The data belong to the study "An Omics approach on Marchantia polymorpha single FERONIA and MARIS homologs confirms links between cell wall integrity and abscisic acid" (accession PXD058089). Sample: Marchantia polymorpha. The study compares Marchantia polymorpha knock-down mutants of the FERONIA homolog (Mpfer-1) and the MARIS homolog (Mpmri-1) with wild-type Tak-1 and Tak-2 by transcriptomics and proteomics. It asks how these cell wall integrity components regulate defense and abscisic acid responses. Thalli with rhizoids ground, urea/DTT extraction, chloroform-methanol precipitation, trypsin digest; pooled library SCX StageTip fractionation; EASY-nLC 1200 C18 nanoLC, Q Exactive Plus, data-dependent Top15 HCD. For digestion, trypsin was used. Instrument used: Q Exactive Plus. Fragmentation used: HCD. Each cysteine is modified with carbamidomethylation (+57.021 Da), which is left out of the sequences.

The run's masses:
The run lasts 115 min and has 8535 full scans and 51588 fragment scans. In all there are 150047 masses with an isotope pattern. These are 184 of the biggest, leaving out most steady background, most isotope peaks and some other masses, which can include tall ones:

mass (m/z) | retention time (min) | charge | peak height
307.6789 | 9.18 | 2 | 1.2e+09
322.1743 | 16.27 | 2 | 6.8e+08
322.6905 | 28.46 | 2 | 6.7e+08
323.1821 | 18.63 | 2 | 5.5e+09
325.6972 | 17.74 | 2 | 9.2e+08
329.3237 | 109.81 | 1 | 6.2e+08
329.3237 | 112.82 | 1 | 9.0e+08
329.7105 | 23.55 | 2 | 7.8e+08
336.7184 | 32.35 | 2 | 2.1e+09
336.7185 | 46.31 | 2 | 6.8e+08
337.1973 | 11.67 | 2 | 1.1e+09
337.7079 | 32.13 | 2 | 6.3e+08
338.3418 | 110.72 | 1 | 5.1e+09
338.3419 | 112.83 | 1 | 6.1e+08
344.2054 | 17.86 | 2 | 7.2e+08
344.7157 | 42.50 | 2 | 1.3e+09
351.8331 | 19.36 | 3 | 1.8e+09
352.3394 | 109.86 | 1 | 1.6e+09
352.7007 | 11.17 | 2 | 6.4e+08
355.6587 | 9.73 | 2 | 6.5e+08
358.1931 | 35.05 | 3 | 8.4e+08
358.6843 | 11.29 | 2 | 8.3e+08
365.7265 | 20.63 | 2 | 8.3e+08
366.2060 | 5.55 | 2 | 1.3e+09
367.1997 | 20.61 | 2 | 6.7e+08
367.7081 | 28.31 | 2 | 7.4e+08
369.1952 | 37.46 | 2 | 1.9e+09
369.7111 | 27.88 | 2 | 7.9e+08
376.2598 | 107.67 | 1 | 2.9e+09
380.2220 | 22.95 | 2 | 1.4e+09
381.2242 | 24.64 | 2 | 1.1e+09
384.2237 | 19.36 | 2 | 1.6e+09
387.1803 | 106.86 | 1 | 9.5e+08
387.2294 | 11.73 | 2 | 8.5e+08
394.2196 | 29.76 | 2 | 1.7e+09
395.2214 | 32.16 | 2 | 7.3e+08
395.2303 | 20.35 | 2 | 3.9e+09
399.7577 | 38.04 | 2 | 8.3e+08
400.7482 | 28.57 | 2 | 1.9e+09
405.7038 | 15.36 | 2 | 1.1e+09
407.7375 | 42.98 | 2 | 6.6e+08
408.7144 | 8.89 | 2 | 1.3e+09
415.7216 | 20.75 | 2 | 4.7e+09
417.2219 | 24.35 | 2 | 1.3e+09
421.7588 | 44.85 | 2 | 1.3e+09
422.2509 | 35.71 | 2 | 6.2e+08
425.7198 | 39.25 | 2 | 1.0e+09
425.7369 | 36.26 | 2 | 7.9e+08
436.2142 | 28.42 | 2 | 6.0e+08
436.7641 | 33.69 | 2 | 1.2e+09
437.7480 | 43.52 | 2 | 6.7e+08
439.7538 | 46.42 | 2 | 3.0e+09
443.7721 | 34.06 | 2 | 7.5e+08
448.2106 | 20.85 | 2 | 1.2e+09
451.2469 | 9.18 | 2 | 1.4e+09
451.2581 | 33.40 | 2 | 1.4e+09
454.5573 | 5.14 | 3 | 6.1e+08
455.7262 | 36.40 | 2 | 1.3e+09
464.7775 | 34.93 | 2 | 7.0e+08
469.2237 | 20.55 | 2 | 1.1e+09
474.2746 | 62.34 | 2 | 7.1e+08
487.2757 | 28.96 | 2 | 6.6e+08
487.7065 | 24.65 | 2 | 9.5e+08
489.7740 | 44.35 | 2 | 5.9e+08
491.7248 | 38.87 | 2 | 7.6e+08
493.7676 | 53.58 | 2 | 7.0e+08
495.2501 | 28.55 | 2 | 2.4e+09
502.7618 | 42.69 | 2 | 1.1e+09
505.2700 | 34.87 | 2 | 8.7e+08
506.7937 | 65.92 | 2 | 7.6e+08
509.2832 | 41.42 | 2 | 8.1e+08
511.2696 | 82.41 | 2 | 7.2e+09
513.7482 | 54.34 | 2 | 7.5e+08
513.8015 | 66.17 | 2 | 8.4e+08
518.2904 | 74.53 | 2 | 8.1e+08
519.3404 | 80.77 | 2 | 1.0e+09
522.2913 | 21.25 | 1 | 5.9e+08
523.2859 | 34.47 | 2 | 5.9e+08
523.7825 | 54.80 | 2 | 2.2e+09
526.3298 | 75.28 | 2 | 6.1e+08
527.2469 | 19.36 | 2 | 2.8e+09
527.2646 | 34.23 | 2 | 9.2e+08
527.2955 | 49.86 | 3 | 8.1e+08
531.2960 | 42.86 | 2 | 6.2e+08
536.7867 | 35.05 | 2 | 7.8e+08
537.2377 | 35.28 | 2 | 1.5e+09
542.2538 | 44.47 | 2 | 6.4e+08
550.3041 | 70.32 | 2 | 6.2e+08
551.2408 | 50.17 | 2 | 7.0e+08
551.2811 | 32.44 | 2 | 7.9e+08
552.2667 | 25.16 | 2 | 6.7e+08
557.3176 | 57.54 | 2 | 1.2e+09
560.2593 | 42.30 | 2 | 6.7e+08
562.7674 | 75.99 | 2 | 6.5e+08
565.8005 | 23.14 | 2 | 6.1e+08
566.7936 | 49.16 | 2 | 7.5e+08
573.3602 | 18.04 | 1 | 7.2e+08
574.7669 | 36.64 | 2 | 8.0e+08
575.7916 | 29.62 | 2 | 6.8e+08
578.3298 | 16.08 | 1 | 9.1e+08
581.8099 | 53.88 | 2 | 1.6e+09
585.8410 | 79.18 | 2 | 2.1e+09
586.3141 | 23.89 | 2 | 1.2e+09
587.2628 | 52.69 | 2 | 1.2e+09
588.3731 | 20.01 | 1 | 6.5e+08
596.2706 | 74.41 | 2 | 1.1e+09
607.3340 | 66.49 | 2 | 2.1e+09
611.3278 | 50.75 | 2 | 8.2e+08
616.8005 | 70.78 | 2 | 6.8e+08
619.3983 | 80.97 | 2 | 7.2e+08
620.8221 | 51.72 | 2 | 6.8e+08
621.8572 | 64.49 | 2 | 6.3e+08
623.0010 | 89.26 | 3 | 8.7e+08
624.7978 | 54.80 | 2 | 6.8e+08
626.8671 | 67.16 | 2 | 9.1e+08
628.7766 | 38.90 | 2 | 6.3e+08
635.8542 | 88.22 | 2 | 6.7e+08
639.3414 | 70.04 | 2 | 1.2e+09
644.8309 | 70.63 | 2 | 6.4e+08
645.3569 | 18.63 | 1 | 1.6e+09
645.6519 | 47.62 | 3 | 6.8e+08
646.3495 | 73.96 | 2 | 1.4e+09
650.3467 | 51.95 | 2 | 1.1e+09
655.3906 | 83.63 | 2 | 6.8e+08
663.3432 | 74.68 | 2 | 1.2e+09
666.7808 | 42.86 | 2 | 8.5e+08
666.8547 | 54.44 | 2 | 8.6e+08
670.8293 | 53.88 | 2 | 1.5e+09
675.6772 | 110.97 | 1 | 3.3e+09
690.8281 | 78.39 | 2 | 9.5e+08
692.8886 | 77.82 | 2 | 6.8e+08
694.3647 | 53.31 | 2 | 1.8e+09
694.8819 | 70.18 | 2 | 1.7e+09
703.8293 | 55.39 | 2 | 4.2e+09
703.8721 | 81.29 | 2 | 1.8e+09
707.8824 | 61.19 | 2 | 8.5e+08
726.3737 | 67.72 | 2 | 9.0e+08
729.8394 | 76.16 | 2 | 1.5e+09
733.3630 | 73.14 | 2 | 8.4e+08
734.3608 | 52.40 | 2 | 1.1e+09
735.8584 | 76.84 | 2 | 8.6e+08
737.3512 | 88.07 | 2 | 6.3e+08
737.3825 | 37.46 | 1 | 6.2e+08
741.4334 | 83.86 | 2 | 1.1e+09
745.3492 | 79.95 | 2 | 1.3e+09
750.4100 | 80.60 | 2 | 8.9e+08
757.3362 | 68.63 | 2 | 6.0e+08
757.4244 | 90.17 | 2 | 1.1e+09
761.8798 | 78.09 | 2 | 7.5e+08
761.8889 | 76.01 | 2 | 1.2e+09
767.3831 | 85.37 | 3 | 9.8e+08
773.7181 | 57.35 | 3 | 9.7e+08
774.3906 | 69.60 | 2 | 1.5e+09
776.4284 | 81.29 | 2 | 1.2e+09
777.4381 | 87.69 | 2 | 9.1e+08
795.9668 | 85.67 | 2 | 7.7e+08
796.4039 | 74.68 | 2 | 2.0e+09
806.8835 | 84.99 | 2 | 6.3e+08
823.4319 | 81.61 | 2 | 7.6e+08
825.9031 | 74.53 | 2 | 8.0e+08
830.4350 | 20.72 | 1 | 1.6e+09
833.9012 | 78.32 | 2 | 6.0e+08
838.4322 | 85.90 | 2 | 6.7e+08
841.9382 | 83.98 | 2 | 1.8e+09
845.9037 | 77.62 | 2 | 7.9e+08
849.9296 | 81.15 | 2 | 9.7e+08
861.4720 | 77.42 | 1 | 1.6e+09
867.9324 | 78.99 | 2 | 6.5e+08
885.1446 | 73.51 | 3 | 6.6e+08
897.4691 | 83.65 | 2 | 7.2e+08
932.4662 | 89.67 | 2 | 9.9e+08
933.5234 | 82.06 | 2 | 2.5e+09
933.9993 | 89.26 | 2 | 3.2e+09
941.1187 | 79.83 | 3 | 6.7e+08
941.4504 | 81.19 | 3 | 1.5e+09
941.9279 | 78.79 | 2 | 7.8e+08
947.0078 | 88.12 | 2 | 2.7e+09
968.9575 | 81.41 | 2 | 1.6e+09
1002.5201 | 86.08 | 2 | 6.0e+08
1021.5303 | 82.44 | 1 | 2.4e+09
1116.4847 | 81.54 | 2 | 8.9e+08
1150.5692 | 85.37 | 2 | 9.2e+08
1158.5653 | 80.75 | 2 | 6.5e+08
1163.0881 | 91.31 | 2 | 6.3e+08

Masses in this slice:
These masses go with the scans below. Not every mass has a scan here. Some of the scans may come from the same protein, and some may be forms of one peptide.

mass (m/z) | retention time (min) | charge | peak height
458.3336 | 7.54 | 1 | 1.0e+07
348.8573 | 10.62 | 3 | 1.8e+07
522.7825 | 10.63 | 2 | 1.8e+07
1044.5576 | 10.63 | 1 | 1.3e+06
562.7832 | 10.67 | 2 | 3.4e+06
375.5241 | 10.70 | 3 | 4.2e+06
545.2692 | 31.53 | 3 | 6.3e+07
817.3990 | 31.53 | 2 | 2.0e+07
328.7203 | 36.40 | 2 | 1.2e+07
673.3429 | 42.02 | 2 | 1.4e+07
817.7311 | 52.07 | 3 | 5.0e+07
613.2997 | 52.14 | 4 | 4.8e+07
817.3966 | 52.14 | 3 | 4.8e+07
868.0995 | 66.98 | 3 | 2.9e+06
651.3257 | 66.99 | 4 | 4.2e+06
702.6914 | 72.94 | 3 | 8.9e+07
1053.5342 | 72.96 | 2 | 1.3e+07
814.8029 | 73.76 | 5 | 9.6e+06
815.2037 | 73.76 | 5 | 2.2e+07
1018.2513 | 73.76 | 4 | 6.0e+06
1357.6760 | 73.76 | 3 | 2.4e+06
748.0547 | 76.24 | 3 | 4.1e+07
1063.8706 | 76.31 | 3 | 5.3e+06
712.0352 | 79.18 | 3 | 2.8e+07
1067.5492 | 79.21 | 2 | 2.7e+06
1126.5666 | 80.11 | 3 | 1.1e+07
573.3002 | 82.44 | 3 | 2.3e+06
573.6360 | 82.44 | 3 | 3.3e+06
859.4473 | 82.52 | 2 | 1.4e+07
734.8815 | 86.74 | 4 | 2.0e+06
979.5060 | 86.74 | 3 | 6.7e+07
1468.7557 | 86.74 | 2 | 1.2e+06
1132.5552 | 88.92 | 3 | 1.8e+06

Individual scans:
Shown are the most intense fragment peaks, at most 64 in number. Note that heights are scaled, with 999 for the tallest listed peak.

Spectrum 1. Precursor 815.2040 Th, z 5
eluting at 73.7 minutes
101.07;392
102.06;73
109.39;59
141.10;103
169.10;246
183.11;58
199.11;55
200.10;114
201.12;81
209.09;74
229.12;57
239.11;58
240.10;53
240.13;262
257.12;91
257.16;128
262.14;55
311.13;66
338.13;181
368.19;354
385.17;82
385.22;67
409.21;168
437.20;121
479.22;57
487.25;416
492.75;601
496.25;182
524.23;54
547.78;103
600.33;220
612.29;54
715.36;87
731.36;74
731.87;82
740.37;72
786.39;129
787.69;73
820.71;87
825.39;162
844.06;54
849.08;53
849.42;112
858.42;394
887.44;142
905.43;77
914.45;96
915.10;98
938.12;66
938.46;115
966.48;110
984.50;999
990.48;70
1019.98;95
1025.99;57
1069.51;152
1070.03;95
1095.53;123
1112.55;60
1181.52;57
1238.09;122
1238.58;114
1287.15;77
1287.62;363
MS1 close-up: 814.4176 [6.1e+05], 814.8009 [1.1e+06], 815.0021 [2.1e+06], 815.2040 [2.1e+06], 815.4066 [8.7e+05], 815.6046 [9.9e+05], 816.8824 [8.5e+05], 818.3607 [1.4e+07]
Peak identities: 262.14 y2; 487.25 y4; 600.33 y5; 715.36 y6; 786.39 y7; 887.44 y8; 984.50 y9; 492.75 y9++; 1112.55 y10; 740.37 y14++; 612.29 b6; 1095.53 b31+++; 966.48 y9-H2O; 547.78 y10-H2O++; 731.36 y14-H2O++; 731.87 y14-NH3++; 209.09 b2-NH3; 338.13 b3-NH3; 437.20 b4-NH3; 524.23 b5-NH3; 1181.52 b22-NH3++; 1287.62 b24-NH3++; 101.07 a1; 141.10 PA-CO internal; 169.10 PA internal; 183.11 SL-H2O internal; 199.11 PT internal; 200.10 AQ internal; 201.12 SL internal; 229.12 EV internal; 240.13 PAA internal; 257.12 QQ internal; 368.19 PAAQ internal; 385.17 PTAD internal; 496.25 PAAQQ internal; 102.06 imm E
Top candidate: QPEVSASLDTSPEKHDEKDAVDIVPAAQQPTADLPQDK at M+2
Probability: 90%

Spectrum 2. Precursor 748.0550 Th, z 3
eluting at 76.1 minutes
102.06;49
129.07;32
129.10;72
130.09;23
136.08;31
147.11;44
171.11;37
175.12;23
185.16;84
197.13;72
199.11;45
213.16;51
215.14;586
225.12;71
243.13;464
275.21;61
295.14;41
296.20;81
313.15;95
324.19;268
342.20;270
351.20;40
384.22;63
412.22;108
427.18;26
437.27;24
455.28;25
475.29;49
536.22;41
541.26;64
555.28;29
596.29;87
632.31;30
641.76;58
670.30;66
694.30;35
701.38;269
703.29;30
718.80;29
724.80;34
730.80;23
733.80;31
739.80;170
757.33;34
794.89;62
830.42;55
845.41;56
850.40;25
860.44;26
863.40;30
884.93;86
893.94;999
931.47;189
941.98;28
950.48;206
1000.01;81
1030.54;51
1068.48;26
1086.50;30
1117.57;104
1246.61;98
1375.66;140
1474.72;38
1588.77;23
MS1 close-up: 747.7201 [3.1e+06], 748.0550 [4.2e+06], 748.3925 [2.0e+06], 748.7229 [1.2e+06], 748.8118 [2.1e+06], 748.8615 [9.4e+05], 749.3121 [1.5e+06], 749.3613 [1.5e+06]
Peak identities: 147.11 y1; 275.21 y2; 475.29 y4; 701.38 y6; 351.20 y6++; 830.42 y7; 931.47 y8; 1030.54 y9; 1117.57 y10; 1246.61 y11; 1375.66 y12; 1474.72 y13; 1588.77 y14; 794.89 y14++; 845.41 y15++; 893.94 y16++; 950.48 y17++; 1000.01 y18++; 243.13 b2; 342.20 b3; 455.28 b4; 129.10 y1-H2O; 130.09 y1-NH3; 884.93 y16-H2O++; 225.12 b2-H2O; 324.19 b3-H2O; 437.27 b4-H2O; 102.06 a1; 215.14 a2; 171.11 PT-CO internal; 185.16 IV-CO internal; 199.11 PT internal; 213.16 IV internal; 295.14 PTN-H2O internal; 313.15 PTN internal; 412.22 PTNV internal; 427.18 EPEA internal; 541.26 PTNVE internal; 555.28 PEAEK internal; 670.30 PTNVEE internal
Top candidate: EIVLPTNVEESVTEPEAEKK at M+1
Probability: 99%

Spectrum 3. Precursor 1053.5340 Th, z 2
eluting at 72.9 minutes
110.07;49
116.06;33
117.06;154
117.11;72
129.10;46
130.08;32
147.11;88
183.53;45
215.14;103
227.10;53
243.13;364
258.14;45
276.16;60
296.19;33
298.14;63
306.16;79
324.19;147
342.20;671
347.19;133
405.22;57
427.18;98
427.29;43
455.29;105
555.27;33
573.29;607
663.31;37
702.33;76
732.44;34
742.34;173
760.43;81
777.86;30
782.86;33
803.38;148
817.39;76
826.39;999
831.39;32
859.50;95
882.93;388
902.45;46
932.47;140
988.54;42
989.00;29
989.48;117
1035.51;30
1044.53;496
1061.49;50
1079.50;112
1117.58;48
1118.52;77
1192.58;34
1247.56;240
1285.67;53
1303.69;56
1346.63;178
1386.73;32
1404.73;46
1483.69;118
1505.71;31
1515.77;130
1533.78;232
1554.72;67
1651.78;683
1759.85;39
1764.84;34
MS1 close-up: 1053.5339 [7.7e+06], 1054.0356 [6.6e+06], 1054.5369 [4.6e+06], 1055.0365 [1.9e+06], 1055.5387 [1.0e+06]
Peak identities: 147.11 y1; 276.16 y2; 347.19 y3; 573.29 y5; 702.33 y6; 803.38 y7; 902.45 y8; 989.48 y9; 1118.52 y10; 1247.56 y11; 1346.63 y12; 1483.69 y13; 742.34 y13++; 1554.72 y14; 777.86 y14++; 1651.78 y15; 826.39 y15++; 882.93 y16++; 932.47 y17++; 989.00 y18++; 243.13 b2; 342.20 b3; 455.29 b4; 760.43 b7; 859.50 b8; 988.54 b9; 1117.58 b10; 1303.69 b12; 1404.73 b13; 1533.78 b14; 130.08 y1-NH3; 258.14 y2-H2O; 555.27 y5-H2O; 817.39 y15-H2O++; 324.19 b3-H2O; 1285.67 b12-H2O; 1386.73 b13-H2O; 1515.77 b14-H2O; 215.14 a2; 427.29 a4; 732.44 a7; 1044.53 prec-H2O++; 227.10 EP internal; 298.14 PEA internal; 306.16 PAH internal; 405.22 PAHV internal; 427.18 EPEA internal; 663.31 PAHVEE internal; 110.07 imm H
Top candidate: EIVLPAHVEESVTEPEAEK
Probability: 99%

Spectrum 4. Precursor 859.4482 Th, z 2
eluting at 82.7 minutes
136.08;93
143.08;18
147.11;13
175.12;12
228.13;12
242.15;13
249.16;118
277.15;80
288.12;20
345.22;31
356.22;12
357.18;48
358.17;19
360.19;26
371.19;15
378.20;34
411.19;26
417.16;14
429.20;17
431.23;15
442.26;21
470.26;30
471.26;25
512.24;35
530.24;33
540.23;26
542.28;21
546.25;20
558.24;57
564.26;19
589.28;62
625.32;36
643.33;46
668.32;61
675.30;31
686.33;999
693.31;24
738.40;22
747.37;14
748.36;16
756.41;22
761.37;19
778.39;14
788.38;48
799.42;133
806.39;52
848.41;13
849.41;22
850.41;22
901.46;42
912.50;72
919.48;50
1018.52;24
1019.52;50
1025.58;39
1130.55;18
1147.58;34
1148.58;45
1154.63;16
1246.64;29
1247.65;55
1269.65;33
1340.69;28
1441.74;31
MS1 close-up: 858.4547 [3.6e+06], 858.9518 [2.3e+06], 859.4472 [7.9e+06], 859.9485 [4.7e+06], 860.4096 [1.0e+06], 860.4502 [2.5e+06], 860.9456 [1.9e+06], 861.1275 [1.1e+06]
Peak identities: 147.11 y1; 589.28 y5; 686.33 y6; 799.42 y7; 912.50 y8; 1025.58 y9; 1154.63 y10; 1269.65 y11; 1340.69 y12; 1441.74 y13; 277.15 b2; 378.20 b3; 564.26 b5; 693.31 b6; 806.39 b7; 919.48 b8; 668.32 y6-H2O; 360.19 b3-H2O; 431.23 b4-H2O; 546.25 b5-H2O; 675.30 b6-H2O; 788.38 b7-H2O; 901.46 b8-H2O; 249.16 a2; 288.12 TAD internal; 356.22 ELL internal; 411.19 PPSE internal; 417.16 TADE internal; 429.20 ADEL internal; 540.23 PPSEE internal; 136.08 imm Y
Top candidate: YLTADELLIPPSEEK
Probability: 99%

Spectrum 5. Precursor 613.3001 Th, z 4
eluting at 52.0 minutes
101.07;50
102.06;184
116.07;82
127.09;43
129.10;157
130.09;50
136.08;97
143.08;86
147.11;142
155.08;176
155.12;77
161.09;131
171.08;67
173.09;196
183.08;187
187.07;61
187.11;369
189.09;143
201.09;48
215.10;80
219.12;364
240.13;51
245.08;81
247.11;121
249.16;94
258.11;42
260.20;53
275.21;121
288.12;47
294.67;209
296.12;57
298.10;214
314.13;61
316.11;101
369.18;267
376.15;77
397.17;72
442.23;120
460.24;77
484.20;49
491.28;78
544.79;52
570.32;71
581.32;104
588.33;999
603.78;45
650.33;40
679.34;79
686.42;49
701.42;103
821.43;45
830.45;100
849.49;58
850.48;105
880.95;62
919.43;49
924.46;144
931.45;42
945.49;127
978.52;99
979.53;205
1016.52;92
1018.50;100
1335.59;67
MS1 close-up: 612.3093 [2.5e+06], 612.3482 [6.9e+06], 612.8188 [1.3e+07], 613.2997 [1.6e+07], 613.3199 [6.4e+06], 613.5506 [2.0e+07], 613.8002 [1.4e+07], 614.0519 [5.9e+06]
Peak identities: 147.11 y1; 275.21 y2; 491.28 y4; 588.33 y5; 294.67 y5++; 701.42 y6; 945.49 y8; 1016.52 y9; 880.95 y16++; 924.46 y17++; 650.33 y18+++; 1018.50 y19++; 679.34 y19+++; 201.09 b2; 316.11 b3; 129.10 y1-H2O; 130.09 y1-NH3; 570.32 y5-H2O; 183.08 b2-H2O; 298.10 b3-H2O; 397.17 b4-H2O; 484.20 b5-H2O; 102.06 a1; 173.09 a2; 288.12 a3; 161.09 ST-CO internal; 171.08 ST-H2O internal; 187.07 AD internal; 187.11 VS internal; 189.09 ST internal; 215.10 DV internal; 245.08 DE internal; 296.12 PSE-H2O internal; 314.13 PSE internal; 442.23 PSEK internal
Top candidate: EADVSTSTADKDLTADEIPSEKK
Probability: 99%

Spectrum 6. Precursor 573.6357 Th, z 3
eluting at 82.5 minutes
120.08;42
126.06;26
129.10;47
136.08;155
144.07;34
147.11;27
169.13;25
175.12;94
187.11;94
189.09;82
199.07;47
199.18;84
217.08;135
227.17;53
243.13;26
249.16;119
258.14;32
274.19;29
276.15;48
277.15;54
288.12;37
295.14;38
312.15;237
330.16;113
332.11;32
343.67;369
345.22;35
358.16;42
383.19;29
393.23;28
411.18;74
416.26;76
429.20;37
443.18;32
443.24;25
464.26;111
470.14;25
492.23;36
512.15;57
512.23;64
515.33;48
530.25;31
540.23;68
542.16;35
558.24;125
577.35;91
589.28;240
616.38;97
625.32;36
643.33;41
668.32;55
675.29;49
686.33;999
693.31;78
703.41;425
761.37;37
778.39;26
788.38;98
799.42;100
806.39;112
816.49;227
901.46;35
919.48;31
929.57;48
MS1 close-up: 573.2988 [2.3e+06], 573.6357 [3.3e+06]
Peak identities: 147.11 y1; 276.15 y2; 492.23 y4; 589.28 y5; 295.14 y5++; 686.33 y6; 343.67 y6++; 799.42 y7; 277.15 b2; 693.31 b6; 806.39 b7; 919.48 b8; 129.10 y1-H2O; 258.14 y2-H2O; 668.32 y6-H2O; 675.29 b6-H2O; 788.38 b7-H2O; 901.46 b8-H2O; 249.16 a2; 778.39 a7; 189.09 SE-CO internal; 199.07 SE-H2O internal; 199.18 LL-CO internal; 217.08 SE internal; 227.17 LL internal; 243.13 EL internal; 288.12 TAD internal; 358.16 DEL internal; 411.18 PPSE internal; 429.20 ADEL internal; 443.18 PSEE internal; 540.23 PPSEE internal; 136.08 imm Y
Top candidate: YLTADELLIPPSEEK at M+1
Probability: 99%

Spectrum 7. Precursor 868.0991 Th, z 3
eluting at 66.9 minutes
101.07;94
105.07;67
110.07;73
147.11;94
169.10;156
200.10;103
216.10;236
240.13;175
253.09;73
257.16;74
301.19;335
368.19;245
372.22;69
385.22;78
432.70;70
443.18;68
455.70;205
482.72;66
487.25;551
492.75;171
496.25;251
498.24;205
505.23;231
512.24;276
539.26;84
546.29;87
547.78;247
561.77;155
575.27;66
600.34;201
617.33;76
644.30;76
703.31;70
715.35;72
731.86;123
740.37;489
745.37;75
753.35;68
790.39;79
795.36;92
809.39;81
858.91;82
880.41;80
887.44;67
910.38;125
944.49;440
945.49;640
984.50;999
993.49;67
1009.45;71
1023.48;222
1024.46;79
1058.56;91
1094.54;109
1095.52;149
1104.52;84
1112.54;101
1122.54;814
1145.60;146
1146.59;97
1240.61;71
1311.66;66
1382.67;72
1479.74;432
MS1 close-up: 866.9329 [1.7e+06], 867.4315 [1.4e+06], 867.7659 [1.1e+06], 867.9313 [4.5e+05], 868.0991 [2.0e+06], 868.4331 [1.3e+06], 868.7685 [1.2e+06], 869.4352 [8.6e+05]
Peak identities: 147.11 y1; 487.25 y4; 600.34 y5; 715.35 y6; 887.44 y8; 984.50 y9; 492.75 y9++; 1112.54 y10; 1240.61 y11; 1311.66 y12; 1479.74 y14; 740.37 y14++; 253.09 b2; 795.36 b7; 910.38 b8; 455.70 b8++; 1023.48 b9; 512.24 b9++; 1122.54 b10; 561.77 b10++; 745.37 b14++; 809.39 b15++; 1094.54 y10-H2O; 1095.52 y10-NH3; 547.78 y10-H2O++; 731.86 y14-NH3++; 944.49 y18-H2O++; 1104.52 b10-H2O; 169.10 PA internal; 200.10 AQ internal; 240.13 PAA internal; 368.19 PAAQ internal; 496.25 PAAQQ internal; 101.07 imm Q; 110.07 imm H
Top candidate: HDEKDAVDIVPAAQQPTADLPQDK at M+1
Probability: 99%

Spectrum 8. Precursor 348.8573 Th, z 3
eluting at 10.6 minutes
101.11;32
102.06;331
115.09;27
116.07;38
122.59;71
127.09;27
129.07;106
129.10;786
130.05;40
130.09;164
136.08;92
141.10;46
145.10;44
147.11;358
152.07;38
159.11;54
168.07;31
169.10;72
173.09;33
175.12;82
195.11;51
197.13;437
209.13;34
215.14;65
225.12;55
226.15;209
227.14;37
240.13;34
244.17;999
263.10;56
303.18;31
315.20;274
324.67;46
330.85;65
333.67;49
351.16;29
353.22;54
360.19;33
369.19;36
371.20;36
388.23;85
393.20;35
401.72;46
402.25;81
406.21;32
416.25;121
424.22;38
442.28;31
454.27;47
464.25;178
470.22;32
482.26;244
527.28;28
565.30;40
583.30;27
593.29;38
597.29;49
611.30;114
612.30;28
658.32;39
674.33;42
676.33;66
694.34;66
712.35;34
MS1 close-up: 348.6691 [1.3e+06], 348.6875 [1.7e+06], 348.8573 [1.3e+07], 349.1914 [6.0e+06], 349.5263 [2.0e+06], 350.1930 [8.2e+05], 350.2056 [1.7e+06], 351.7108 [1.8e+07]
Peak identities: 147.11 y1; 244.17 y2; 122.59 y2++; 315.20 y3; 416.25 y4; 674.33 y6; 401.72 y7++; 129.10 y1-H2O; 130.09 y1-NH3; 226.15 y2-H2O; 227.14 y2-NH3; 527.28 y5-H2O; 393.20 y7-NH3++; 225.12 b2-H2O; 353.22 b3-H2O; 482.26 b4-H2O; 611.30 b5-H2O; 712.35 b6-H2O; 102.06 a1; 215.14 a2; 141.10 AP-CO internal; 145.10 TA-CO internal; 169.10 AP internal; 173.09 TA internal; 101.11 imm K
Top candidate: EIKEETAPK
Probability: 99%

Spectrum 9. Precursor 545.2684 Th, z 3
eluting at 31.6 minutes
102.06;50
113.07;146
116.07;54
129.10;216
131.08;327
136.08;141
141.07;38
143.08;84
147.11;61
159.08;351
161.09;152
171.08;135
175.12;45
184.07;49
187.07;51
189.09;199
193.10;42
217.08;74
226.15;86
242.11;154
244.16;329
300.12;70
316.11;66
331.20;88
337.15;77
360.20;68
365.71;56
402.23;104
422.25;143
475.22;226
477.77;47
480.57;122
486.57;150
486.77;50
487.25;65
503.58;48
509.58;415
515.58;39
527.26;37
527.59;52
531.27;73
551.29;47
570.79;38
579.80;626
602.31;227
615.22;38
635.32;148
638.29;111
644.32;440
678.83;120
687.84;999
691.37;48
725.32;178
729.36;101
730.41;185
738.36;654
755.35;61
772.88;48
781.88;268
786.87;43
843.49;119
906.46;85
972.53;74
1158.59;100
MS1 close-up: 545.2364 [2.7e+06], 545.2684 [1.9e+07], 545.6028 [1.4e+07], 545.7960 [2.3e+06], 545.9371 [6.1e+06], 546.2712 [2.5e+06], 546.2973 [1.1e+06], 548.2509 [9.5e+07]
Peak identities: 147.11 y1; 244.16 y2; 331.20 y3; 402.23 y4; 531.27 y5; 602.31 y6; 730.41 y7; 365.71 y7++; 843.49 y8; 422.25 y8++; 972.53 y9; 486.77 y9++; 551.29 y10++; 1158.59 y11; 579.80 y11++; 644.32 y12++; 687.84 y13++; 738.36 y14++; 781.88 y15++; 159.08 b2; 129.10 y1-H2O; 226.15 y2-H2O; 477.77 y9-H2O++; 570.79 y11-H2O++; 635.32 y12-H2O++; 678.83 y13-H2O++; 729.36 y14-H2O++; 772.88 y15-H2O++; 141.07 b2-H2O; 242.11 b3-H2O; 131.08 a2; 161.09 ST-CO internal; 171.08 ST-H2O internal; 187.07 EG internal; 189.09 ST internal; 217.08 SE internal; 316.11 EGE internal; 102.06 imm E
Top candidate: ASTSEGEEIKAEASPK
Probability: 99%

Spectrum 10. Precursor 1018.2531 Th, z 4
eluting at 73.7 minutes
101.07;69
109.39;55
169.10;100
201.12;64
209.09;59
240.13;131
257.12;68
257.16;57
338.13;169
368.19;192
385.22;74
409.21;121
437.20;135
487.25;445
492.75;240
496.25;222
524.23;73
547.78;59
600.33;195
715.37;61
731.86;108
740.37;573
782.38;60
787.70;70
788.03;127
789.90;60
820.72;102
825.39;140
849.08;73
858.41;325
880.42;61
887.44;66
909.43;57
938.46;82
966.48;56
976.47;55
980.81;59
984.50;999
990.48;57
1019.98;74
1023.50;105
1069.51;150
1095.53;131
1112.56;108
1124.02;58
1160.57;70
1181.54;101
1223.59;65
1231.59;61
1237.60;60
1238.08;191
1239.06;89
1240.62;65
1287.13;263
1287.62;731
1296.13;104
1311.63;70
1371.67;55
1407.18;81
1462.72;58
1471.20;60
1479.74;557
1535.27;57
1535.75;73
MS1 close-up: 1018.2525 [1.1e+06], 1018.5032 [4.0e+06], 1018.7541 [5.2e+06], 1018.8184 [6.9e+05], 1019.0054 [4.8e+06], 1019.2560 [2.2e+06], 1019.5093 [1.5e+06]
Peak identities: 487.25 y4; 600.33 y5; 887.44 y8; 984.50 y9; 492.75 y9++; 1112.56 y10; 1240.62 y11; 1479.74 y14; 740.37 y14++; 789.90 y15++; 1296.13 b24++; 1095.53 b31+++; 966.48 y9-H2O; 547.78 y10-H2O++; 1223.59 y11-NH3; 1462.72 y14-NH3; 731.86 y14-NH3++; 209.09 b2-NH3; 338.13 b3-NH3; 437.20 b4-NH3; 524.23 b5-NH3; 909.43 b9-H2O; 1124.02 b21-NH3++; 1181.54 b22-NH3++; 1238.08 b23-NH3++; 1287.62 b24-NH3++; 1407.18 b27-NH3++; 1471.20 b28-NH3++; 101.07 a1; 169.10 PA internal; 201.12 SL internal; 240.13 PAA internal; 257.12 QQ internal; 368.19 PAAQ internal; 496.25 PAAQQ internal
Top candidate: QPEVSASLDTSPEKHDEKDAVDIVPAAQQPTADLPQDK
Probability: 90%

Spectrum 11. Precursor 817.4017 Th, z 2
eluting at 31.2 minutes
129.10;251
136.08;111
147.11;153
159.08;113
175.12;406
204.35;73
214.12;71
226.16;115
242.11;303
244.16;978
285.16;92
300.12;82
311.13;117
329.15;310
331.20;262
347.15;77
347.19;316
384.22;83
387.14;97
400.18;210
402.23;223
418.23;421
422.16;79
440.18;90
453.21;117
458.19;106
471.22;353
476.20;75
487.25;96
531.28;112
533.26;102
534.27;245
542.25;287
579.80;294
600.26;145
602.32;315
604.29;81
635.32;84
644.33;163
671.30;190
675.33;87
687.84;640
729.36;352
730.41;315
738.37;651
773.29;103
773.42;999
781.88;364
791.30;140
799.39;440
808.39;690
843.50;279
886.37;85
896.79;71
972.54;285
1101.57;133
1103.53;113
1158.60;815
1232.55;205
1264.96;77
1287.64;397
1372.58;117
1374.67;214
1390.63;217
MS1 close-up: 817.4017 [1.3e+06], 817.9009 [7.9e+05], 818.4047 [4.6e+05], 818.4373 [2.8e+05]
Same neutral mass as scan 9, at another charge and at about the same time. Recurring here: scan 9's y8, y9, y11, y11++, y12++, y13++, y14++ and y15++.
Peak identities: 147.11 y1; 244.16 y2; 331.20 y3; 402.23 y4; 531.28 y5; 602.32 y6; 730.41 y7; 843.50 y8; 972.54 y9; 1101.57 y10; 1158.60 y11; 579.80 y11++; 1287.64 y12; 644.33 y12++; 1374.67 y13; 687.84 y13++; 738.37 y14++; 781.88 y15++; 159.08 b2; 347.15 b4; 476.20 b5; 791.30 b8; 1103.53 b11; 1232.55 b12; 1390.63 b14; 129.10 y1-H2O; 226.16 y2-H2O; 384.22 y4-H2O; 635.32 y12-H2O++; 729.36 y14-H2O++; 242.11 b3-H2O; 329.15 b4-H2O; 458.19 b5-H2O; 773.29 b8-H2O; 886.37 b9-H2O; 808.39 prec-H2O++
Top candidate: ASTSEGEEIKAEASPK
Probability: 99%

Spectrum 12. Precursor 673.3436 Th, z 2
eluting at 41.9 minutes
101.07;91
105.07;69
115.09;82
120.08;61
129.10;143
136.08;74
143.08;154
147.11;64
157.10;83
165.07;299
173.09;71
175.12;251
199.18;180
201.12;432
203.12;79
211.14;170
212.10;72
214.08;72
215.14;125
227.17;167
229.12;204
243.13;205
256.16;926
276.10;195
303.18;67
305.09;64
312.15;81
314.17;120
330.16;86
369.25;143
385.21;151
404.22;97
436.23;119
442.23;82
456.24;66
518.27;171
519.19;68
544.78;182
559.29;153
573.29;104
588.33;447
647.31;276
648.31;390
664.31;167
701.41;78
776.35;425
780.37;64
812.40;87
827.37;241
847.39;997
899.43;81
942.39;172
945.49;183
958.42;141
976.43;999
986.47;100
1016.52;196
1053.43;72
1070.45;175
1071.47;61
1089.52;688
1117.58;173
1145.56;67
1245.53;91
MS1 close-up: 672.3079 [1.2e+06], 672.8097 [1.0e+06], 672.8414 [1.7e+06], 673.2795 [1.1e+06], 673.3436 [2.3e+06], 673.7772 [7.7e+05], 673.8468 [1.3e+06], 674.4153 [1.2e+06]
Against scan 5, the neutral mass is about 1104.50 Da lighter. The peaks in common include that scan's y1, y5, y6, y8 and y9.
Peak identities: 147.11 y1; 588.33 y5; 701.41 y6; 945.49 y8; 1016.52 y9; 1117.58 y10; 559.29 y10++; 229.12 b2; 330.16 b3; 1071.47 b10; 129.10 y1-H2O; 312.15 b3-H2O; 201.12 a2
Top candidate: DLTADEIPSEKK
Probability: 95%
Likely also present: AAILEAEENTQR [z=2] - 143.08 b2; 175.12 y1; 256.16 b3; 303.18 y2; 369.25 b4; 404.22 y3; 518.27 y4; 647.31 y5; 776.35 y6; 847.39 y7; 976.43 y8; 1089.52 y9

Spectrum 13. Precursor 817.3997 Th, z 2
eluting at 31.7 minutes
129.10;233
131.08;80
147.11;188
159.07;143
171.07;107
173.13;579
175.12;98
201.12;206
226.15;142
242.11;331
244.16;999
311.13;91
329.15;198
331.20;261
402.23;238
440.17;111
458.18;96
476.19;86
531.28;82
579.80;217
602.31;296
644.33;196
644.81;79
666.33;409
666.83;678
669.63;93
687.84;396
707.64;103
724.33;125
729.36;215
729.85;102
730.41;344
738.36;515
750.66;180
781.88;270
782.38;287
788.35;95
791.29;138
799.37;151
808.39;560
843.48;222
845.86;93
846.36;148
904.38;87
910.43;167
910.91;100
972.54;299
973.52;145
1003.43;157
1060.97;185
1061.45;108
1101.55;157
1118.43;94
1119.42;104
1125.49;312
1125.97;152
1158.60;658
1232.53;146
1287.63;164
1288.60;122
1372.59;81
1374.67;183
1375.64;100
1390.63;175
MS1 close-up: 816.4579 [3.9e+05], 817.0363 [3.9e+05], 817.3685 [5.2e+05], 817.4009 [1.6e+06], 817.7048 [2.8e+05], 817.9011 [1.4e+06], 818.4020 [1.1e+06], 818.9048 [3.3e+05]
Same neutral mass as scan 9, in a different charge state and at about the same time. Recurring here: that scan's y8, y9, y11, y11++, y12++, y13++, y14++ and y15++.
Peak identities: 147.11 y1; 244.16 y2; 331.20 y3; 402.23 y4; 531.28 y5; 602.31 y6; 730.41 y7; 843.48 y8; 972.54 y9; 1158.60 y11; 579.80 y11++; 1287.63 y12; 644.33 y12++; 1374.67 y13; 687.84 y13++; 738.36 y14++; 781.88 y15++; 159.07 b2; 476.19 b5; 791.29 b8; 904.38 b9; 1390.63 b14; 129.10 y1-H2O; 226.15 y2-H2O; 729.36 y14-H2O++; 729.85 y14-NH3++; 242.11 b3-H2O; 329.15 b4-H2O; 458.18 b5-H2O; 131.08 a2; 808.39 prec-H2O++; 782.38 y15++ 13C
Top candidate: ASTSEGEEIKAEASPK
Probability: 99%

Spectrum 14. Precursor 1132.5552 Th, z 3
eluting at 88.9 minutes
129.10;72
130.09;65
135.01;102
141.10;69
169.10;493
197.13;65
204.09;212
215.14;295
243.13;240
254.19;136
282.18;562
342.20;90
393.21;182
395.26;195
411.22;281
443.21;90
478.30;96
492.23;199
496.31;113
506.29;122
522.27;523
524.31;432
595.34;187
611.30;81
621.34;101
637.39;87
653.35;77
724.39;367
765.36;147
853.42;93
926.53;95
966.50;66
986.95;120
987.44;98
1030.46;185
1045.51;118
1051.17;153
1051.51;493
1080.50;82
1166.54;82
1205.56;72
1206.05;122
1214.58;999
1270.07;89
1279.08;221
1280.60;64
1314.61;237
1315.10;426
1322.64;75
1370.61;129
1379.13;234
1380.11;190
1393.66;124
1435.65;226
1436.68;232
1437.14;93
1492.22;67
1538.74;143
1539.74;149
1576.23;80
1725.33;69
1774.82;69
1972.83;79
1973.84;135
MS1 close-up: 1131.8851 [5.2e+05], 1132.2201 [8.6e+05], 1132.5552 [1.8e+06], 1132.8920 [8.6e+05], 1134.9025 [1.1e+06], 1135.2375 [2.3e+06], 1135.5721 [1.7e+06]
Peak identities: 492.23 y4; 765.36 y7; 1080.50 y10; 1322.64 y12; 1393.66 y13; 986.95 y18++; 1030.46 y19++; 1214.58 y23++; 1279.08 y24++; 1314.61 y25++; 1379.13 y26++; 1435.65 y27++; 1492.22 y28++; 1576.23 y30++; 1051.17 y30+++; 243.13 b2; 411.22 b4; 524.31 b5; 637.39 b6; 966.50 b9; 129.10 y1-H2O; 130.09 y1-NH3; 1205.56 y23-H2O++; 1206.05 y23-NH3++; 1270.07 y24-H2O++; 1370.61 y26-NH3++; 393.21 b4-H2O; 506.29 b5-H2O; 215.14 a2; 496.31 a5; 141.10 PA-CO internal; 169.10 PA internal; 282.18 IPA internal; 395.26 IPAI internal; 443.21 LEAE internal; 595.34 PAILEA internal; 1051.51 y30+++ 13C
Top candidate: EIPAILEAEPASISPEESHALESEVSSVSEEK at M+2
Probability: 90%

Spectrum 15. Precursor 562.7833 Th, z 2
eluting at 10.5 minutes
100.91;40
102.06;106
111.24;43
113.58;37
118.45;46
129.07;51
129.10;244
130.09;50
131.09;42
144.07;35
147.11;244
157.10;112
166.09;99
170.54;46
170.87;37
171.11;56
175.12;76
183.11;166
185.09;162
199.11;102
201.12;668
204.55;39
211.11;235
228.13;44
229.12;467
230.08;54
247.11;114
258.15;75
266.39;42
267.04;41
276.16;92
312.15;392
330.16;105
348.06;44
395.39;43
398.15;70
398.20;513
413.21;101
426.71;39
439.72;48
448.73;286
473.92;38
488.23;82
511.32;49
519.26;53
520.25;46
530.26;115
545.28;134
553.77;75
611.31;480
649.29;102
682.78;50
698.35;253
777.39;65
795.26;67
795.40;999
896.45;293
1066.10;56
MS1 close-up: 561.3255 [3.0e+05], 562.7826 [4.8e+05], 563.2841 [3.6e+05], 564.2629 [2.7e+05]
Peak identities: 147.11 y1; 276.16 y2; 413.21 y3; 698.35 y6; 795.40 y7; 398.20 y7++; 896.45 y8; 448.73 y8++; 229.12 b2; 330.16 b3; 129.10 y1-H2O; 130.09 y1-NH3; 258.15 y2-H2O; 777.39 y7-H2O; 439.72 y8-H2O++; 211.11 b2-H2O; 312.15 b3-H2O; 102.06 a1; 201.12 a2; 553.77 prec-H2O++; 157.10 PS-CO internal; 171.11 TP-CO internal; 185.09 PS internal; 199.11 TP internal; 520.25 PSPTH internal; 649.29 PSPTHE internal
Top candidate: EVTPSPTHEK
Probability: 99%

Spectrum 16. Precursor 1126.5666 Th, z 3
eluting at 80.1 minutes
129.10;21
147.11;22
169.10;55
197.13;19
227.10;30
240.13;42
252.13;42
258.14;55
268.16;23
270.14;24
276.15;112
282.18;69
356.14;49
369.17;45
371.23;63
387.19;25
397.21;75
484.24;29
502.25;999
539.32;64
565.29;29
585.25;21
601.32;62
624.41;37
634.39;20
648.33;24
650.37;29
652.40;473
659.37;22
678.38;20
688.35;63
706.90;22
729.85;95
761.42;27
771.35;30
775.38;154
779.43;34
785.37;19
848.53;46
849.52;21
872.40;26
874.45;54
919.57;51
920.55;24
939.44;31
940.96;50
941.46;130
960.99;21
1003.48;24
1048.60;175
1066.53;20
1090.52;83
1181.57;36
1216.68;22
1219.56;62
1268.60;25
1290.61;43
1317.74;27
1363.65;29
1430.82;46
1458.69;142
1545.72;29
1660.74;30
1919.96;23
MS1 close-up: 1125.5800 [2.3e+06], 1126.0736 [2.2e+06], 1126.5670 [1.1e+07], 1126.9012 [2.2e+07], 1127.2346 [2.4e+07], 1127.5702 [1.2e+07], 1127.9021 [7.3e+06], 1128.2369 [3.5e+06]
Peak identities: 147.11 y1; 276.15 y2; 502.25 y4; 601.32 y5; 688.35 y6; 775.38 y7; 874.45 y8; 1090.52 y10; 1219.56 y11; 1290.61 y12; 1458.69 y14; 729.85 y14++; 1545.72 y15; 1660.74 y16; 1363.65 y27++; 258.14 b2; 371.23 b3; 539.32 b5; 652.40 b6; 848.53 b8; 919.57 b9; 1048.60 b10; 1317.74 b13; 659.37 b13++; 1430.82 b14; 129.10 y1-H2O; 387.19 y3-H2O; 484.24 y4-H2O; 240.13 b2-H2O; 634.39 b6-H2O; 650.37 b13-H2O++; 706.90 b14-H2O++; 624.41 a6; 169.10 PA internal; 197.13 PV internal; 227.10 EP internal; 252.13 PAT-H2O internal; 268.16 PVA internal; 270.14 PAT internal; 282.18 LPA internal; 356.14 PEE internal; 369.17 AEPA internal; 397.21 PVAE internal; 565.29 PVAEPA internal; 585.25 PAAESE internal
Top candidate: KELPAIPVAEPATISAEDSPAAESEVSSVPEEK
Probability: 99%

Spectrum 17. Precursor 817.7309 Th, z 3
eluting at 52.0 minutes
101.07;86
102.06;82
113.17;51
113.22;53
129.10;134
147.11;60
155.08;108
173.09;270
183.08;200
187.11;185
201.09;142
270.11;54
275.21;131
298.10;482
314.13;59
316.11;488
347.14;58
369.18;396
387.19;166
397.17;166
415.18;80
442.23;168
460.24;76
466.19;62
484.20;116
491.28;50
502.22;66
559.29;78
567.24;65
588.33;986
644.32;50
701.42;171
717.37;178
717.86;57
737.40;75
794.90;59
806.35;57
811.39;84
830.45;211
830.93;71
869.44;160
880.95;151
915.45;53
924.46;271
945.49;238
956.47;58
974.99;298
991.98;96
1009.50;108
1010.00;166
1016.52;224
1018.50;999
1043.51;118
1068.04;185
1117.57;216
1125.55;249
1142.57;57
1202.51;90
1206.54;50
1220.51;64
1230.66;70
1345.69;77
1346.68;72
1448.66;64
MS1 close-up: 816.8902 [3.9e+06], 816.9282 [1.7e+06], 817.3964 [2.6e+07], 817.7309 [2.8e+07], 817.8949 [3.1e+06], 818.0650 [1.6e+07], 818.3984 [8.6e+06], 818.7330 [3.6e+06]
Peak identities: 147.11 y1; 275.21 y2; 491.28 y4; 588.33 y5; 701.42 y6; 945.49 y8; 1016.52 y9; 1117.57 y10; 559.29 y10++; 1230.66 y11; 1345.69 y12; 737.40 y13++; 794.90 y14++; 880.95 y16++; 924.46 y17++; 974.99 y18++; 1018.50 y19++; 1068.04 y20++; 1125.55 y21++; 201.09 b2; 316.11 b3; 415.18 b4; 502.22 b5; 129.10 y1-H2O; 915.45 y17-H2O++; 1009.50 y19-H2O++; 183.08 b2-H2O; 298.10 b3-H2O; 397.17 b4-H2O; 484.20 b5-H2O; 1202.51 b12-H2O; 102.06 a1; 173.09 a2; 387.19 a4; 811.39 prec-H2O+++; 187.11 VS internal; 314.13 PSE internal; 442.23 PSEK internal; 1010.00 y19-H2O++ 13C
Top candidate: EADVSTSTADKDLTADEIPSEKK at M+1
Probability: 99%

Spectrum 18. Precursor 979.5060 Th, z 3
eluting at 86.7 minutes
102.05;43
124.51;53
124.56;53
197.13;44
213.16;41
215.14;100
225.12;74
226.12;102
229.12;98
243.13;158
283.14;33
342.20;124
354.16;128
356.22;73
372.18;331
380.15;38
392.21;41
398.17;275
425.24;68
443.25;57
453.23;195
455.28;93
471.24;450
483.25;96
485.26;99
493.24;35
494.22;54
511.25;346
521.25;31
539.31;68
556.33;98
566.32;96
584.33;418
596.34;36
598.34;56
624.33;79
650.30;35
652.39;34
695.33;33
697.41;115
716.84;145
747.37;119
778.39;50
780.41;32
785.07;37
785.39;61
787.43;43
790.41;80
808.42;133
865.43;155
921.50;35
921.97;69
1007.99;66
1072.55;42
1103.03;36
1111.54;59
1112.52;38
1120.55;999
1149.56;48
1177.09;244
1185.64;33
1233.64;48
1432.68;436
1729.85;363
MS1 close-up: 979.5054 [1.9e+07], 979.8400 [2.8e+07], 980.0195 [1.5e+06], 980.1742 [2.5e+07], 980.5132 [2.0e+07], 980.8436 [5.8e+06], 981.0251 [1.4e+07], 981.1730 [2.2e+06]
Peak identities: 392.21 y4; 521.25 y5; 650.30 y6; 778.39 y7; 1149.56 y10; 1432.68 y13; 716.84 y13++; 1729.85 y16; 865.43 y16++; 921.97 y17++; 1007.99 y19++; 1120.55 y21++; 1177.09 y22++; 1233.64 y23++; 243.13 b2; 372.18 b3; 471.24 b4; 584.33 b5; 697.41 b6; 1111.54 y21-H2O++; 225.12 b2-H2O; 354.16 b3-H2O; 453.23 b4-H2O; 566.32 b5-H2O; 102.05 a1; 215.14 a2; 443.25 a4; 556.33 a5; 213.16 VI internal; 226.12 PQ internal; 229.12 EV internal; 283.14 PQG internal; 342.20 LEV internal; 398.17 PQGD internal; 455.28 LEVI internal; 511.25 PQGDI internal
Top candidate: ELEVILPQGDIPSIPADEEIKEEASSK
Probability: 99%

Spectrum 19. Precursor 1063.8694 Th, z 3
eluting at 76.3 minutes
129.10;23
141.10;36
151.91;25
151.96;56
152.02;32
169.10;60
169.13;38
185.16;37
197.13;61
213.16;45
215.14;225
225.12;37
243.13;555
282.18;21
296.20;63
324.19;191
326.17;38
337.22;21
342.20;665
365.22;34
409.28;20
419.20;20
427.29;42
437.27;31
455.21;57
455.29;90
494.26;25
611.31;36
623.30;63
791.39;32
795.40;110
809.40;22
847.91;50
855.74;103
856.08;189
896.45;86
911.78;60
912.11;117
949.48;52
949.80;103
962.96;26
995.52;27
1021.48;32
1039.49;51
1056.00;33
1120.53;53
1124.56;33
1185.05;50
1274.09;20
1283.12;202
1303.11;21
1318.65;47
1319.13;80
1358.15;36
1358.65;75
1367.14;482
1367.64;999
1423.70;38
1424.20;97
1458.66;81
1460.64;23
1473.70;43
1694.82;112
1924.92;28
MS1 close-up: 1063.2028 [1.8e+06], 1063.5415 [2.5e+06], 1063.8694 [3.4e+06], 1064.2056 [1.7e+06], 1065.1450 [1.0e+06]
Peak identities: 611.31 y5; 795.40 y7; 896.45 y8; 995.52 y9; 1124.56 y10; 1694.82 y15; 847.91 y15++; 1924.92 y17; 962.96 y17++; 1056.00 y19++; 1120.53 y20++; 1185.05 y21++; 1423.70 y26++; 243.13 b2; 342.20 b3; 455.29 b4; 129.10 y1-H2O; 1358.15 y25-H2O++; 1358.65 y25-NH3++; 225.12 b2-H2O; 324.19 b3-H2O; 437.27 b4-H2O; 215.14 a2; 427.29 a4; 141.10 PA-CO internal; 169.10 PA internal; 169.13 PV-CO internal; 185.16 IV-CO internal; 197.13 PV internal; 213.16 IV internal; 282.18 LPA internal; 326.17 PVE internal; 365.22 PAPV internal; 455.21 PVEE internal; 494.26 PAPVE internal; 623.30 PAPVEE internal; 1424.20 y26++ 13C
Top candidate: EIVLPAPVEESVTEPESEKEVTPSPTHEK at M+2
Probability: 99%

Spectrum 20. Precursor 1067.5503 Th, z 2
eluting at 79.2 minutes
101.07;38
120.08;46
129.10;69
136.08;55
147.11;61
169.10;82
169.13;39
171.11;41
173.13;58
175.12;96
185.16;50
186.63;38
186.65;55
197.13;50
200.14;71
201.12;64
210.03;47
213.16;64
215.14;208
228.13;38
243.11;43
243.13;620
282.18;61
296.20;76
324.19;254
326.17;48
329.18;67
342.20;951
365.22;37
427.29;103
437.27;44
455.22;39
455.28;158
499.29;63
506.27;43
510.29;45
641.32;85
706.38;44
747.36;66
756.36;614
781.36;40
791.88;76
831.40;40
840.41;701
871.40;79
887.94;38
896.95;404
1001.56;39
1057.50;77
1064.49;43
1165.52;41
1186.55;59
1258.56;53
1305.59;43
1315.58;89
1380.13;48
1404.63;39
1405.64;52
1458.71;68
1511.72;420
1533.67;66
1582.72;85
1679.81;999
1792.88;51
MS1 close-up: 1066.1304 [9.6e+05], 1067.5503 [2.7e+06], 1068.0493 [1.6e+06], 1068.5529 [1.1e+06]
Peak identities: 147.11 y1; 641.32 y5; 871.40 y7; 1057.50 y9; 1186.55 y10; 1315.58 y11; 1511.72 y13; 756.36 y13++; 1582.72 y14; 791.88 y14++; 1679.81 y15; 840.41 y15++; 1792.88 y16; 896.95 y16++; 243.13 b2; 342.20 b3; 455.28 b4; 129.10 y1-H2O; 747.36 y13-H2O++; 831.40 y15-H2O++; 887.94 y16-H2O++; 324.19 b3-H2O; 437.27 b4-H2O; 215.14 a2; 427.29 a4; 169.10 PA internal; 169.13 PV-CO internal; 173.13 VT-CO internal; 185.16 IV-CO internal; 197.13 PV internal; 201.12 VT internal; 213.16 IV internal; 282.18 LPA internal; 326.17 PVE internal; 365.22 PAPV internal
Top candidate: EIVLPAPVEESVTEHEVEK
Probability: 99%

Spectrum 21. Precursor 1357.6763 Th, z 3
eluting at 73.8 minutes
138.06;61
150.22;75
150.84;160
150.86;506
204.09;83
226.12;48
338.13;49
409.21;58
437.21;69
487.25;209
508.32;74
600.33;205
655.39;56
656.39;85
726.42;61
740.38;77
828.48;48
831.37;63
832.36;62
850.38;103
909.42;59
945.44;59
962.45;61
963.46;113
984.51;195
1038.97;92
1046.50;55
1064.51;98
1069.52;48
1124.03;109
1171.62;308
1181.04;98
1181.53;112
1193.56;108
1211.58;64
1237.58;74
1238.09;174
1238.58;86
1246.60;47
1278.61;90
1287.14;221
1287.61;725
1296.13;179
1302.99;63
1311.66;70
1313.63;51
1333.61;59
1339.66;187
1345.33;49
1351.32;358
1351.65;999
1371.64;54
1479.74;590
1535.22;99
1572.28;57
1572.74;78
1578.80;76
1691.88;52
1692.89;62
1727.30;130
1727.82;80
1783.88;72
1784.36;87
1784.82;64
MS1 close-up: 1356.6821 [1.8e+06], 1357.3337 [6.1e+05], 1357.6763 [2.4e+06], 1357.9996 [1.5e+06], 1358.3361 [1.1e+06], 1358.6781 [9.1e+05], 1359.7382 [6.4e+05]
Peak identities: 487.25 y4; 600.33 y5; 984.51 y9; 1311.66 y12; 1479.74 y14; 740.38 y14++; 1578.80 y15; 1691.88 y16; 1572.28 y29++; 226.12 b2; 1246.60 b23++; 1296.13 b24++; 338.13 b3-NH3; 437.21 b4-NH3; 909.42 b9-H2O; 1038.97 b19-NH3++; 1124.03 b21-NH3++; 1181.04 b22-H2O++; 1181.53 b22-NH3++; 1237.58 b23-H2O++; 1238.09 b23-NH3++; 1287.14 b24-H2O++; 1287.61 b24-NH3++; 1371.64 b26-NH3++; 1535.22 b29-NH3++; 1727.30 b33-NH3++; 1783.88 b34-NH3++; 1351.32 prec-H2O+++; 1351.65 prec-NH3+++; 1692.89 y16 13C
Top candidate: QPEVSASLDTSPEKHDEKDAVDIVPAAQQPTADLPQDK at M+1
Probability: 60%

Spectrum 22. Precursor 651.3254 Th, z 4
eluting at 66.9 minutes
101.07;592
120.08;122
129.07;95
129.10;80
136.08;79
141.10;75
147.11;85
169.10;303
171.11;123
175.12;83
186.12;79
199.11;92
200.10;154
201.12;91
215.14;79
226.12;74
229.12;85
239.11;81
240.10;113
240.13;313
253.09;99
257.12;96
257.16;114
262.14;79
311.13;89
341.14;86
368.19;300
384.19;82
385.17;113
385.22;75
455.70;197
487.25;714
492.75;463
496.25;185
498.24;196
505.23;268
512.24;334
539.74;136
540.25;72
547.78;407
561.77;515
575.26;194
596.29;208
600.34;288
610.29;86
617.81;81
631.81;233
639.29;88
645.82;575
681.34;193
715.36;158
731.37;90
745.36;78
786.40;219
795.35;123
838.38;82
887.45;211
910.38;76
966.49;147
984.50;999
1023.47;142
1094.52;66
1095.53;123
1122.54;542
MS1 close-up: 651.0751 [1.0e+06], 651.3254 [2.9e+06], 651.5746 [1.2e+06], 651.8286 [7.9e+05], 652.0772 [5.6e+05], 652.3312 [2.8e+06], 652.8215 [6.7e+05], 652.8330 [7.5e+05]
Peak identities: 147.11 y1; 262.14 y2; 487.25 y4; 600.34 y5; 715.36 y6; 786.40 y7; 887.45 y8; 984.50 y9; 492.75 y9++; 253.09 b2; 795.35 b7; 910.38 b8; 455.70 b8++; 1023.47 b9; 512.24 b9++; 1122.54 b10; 561.77 b10++; 645.82 b12++; 681.34 b13++; 745.36 b14++; 129.10 y1-H2O; 966.49 y9-H2O; 1095.53 y10-NH3; 547.78 y10-H2O++; 731.37 y14-H2O++; 141.10 PA-CO internal; 169.10 PA internal; 171.11 AV internal; 199.11 PT internal; 200.10 AQ internal; 201.12 DI-CO internal; 226.12 QP internal; 229.12 DI internal; 240.13 PAA internal; 257.12 QQ internal; 341.14 PQD internal; 368.19 PAAQ internal; 385.17 PTAD internal; 101.07 imm Q
Top candidate: HDEKDAVDIVPAAQQPTADLPQDK at M+1
Probability: 99%

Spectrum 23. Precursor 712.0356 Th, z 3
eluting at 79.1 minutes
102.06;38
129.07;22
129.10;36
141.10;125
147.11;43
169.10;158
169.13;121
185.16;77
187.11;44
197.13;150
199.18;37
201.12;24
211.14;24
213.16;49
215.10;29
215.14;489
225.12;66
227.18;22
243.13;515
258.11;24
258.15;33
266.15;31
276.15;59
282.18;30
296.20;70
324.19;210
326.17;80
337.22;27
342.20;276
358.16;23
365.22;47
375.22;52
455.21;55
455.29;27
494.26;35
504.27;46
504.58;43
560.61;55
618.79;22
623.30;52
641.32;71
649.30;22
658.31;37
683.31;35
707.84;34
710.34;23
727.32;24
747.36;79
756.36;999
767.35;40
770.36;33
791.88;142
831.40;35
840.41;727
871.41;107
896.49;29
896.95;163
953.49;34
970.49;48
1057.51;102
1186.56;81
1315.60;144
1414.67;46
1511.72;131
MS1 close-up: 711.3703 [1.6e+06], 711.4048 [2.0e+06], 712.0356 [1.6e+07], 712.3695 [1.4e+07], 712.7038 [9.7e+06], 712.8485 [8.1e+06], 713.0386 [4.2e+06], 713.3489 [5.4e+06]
The same neutral mass as scan 20, at another charge and at about the same time. The peaks in common include that scan's y9, y10, y11, y13, y13++, y14++, y15++ and y16++.
Peak identities: 147.11 y1; 276.15 y2; 375.22 y3; 504.27 y4; 641.32 y5; 770.36 y6; 871.41 y7; 970.49 y8; 1057.51 y9; 1186.56 y10; 1315.60 y11; 658.31 y11++; 1414.67 y12; 707.84 y12++; 1511.72 y13; 756.36 y13++; 791.88 y14++; 840.41 y15++; 896.95 y16++; 243.13 b2; 342.20 b3; 455.29 b4; 129.10 y1-H2O; 258.15 y2-H2O; 649.30 y11-H2O++; 747.36 y13-H2O++; 831.40 y15-H2O++; 225.12 b2-H2O; 324.19 b3-H2O; 102.06 a1; 215.14 a2; 141.10 PA-CO internal; 169.10 PA internal; 169.13 PV-CO internal; 185.16 IV-CO internal; 187.11 SV internal; 197.13 PV internal; 201.12 VT internal; 211.14 LP internal; 213.16 IV internal; 266.15 PAP internal; 282.18 LPA internal; 326.17 PVE internal; 358.16 VEE internal; 365.22 PAPV internal; 455.21 PVEE internal; 494.26 PAPVE internal; 623.30 PAPVEE internal
Top candidate: EIVLPAPVEESVTEHEVEK
Probability: 99%

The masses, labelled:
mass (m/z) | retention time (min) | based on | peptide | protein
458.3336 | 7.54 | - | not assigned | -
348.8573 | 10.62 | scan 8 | EIKEETAPK | Uncharacterized protein (A0A2R6WKH0)
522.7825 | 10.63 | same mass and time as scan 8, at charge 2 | EIKEETAPK | Uncharacterized protein (A0A2R6WKH0)
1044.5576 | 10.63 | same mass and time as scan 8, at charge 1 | EIKEETAPK | Uncharacterized protein (A0A2R6WKH0)
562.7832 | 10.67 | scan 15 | EVTPSPTHEK | Uncharacterized protein (A0A2R6WKH0)
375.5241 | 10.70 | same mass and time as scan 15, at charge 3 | EVTPSPTHEK | Uncharacterized protein (A0A2R6WKH0)
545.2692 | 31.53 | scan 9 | ASTSEGEEIKAEASPK | Uncharacterized protein (A0A2R6WKH0)
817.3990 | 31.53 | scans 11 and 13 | ASTSEGEEIKAEASPK | Uncharacterized protein (A0A2R6WKH0)
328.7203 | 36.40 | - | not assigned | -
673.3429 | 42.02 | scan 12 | DLTADEIPSEKK | Uncharacterized protein (A0A2R6WKH0)
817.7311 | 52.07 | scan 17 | EADVSTSTADKDLTADEIPSEKK at M+1 | Uncharacterized protein (A0A2R6WKH0)
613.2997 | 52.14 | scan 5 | EADVSTSTADKDLTADEIPSEKK | Uncharacterized protein (A0A2R6WKH0)
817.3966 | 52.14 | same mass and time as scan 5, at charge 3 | EADVSTSTADKDLTADEIPSEKK | Uncharacterized protein (A0A2R6WKH0)
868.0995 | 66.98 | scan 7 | HDEKDAVDIVPAAQQPTADLPQDK at M+1 | Uncharacterized protein (A0A2R6WKH0)
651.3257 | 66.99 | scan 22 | HDEKDAVDIVPAAQQPTADLPQDK at M+1 | Uncharacterized protein (A0A2R6WKH0)
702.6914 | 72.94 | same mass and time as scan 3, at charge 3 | EIVLPAHVEESVTEPEAEK | Uncharacterized protein (A0A2R6WKH0)
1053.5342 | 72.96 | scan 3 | EIVLPAHVEESVTEPEAEK | Uncharacterized protein (A0A2R6WKH0)
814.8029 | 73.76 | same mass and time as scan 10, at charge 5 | QPEVSASLDTSPEKHDEKDAVDIVPAAQQPTADLPQDK | Uncharacterized protein (A0A2R6WKH0)
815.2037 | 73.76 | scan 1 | QPEVSASLDTSPEKHDEKDAVDIVPAAQQPTADLPQDK at M+2 | Uncharacterized protein (A0A2R6WKH0)
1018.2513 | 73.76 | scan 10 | QPEVSASLDTSPEKHDEKDAVDIVPAAQQPTADLPQDK | Uncharacterized protein (A0A2R6WKH0)
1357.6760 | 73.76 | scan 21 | QPEVSASLDTSPEKHDEKDAVDIVPAAQQPTADLPQDK at M+1 (uncertain) | Uncharacterized protein (A0A2R6WKH0), if the peptide is right
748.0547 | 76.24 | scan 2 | EIVLPTNVEESVTEPEAEKK at M+1 | Uncharacterized protein (A0A2R6WKH0)
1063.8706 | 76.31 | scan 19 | EIVLPAPVEESVTEPESEKEVTPSPTHEK at M+2 | Uncharacterized protein (A0A2R6WKH0)
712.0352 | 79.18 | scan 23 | EIVLPAPVEESVTEHEVEK | Uncharacterized protein (A0A2R6WKH0)
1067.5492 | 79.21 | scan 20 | EIVLPAPVEESVTEHEVEK | Uncharacterized protein (A0A2R6WKH0)
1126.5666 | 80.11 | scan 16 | KELPAIPVAEPATISAEDSPAAESEVSSVPEEK | Uncharacterized protein (A0A2R6WKH0)
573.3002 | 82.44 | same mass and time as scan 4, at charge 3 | YLTADELLIPPSEEK | Uncharacterized protein (A0A2R6WKH0)
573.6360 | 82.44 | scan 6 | YLTADELLIPPSEEK at M+1 | Uncharacterized protein (A0A2R6WKH0)
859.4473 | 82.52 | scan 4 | YLTADELLIPPSEEK | Uncharacterized protein (A0A2R6WKH0)
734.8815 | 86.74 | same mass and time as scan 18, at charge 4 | ELEVILPQGDIPSIPADEEIKEEASSK | Uncharacterized protein (A0A2R6WKH0)
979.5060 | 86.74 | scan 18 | ELEVILPQGDIPSIPADEEIKEEASSK | Uncharacterized protein (A0A2R6WKH0)
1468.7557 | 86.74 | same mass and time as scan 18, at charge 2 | ELEVILPQGDIPSIPADEEIKEEASSK | Uncharacterized protein (A0A2R6WKH0)
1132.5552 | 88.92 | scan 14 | EIPAILEAEPASISPEESHALESEVSSVSEEK at M+2 | Uncharacterized protein (A0A2R6WKH0)

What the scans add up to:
- Scans 1, 2, 3, 4, 5, 6, 7, 8, 9, 10, 11, 12, 13, 14, 15, 16, 17, 18, 19, 20, 22 and 23: 15 peptides of Uncharacterized protein (MARPO_0081s0068, A0A2R6WKH0). These scans cover residues 3348-3374, 3513-3532, 3739-3757, 3838-3852, 4040-4055, 4084-4115, 4199-4217, 4925-4953, 5013-5105 and 5169-5177 of its 9934 residues. Scan 21 may belong here too.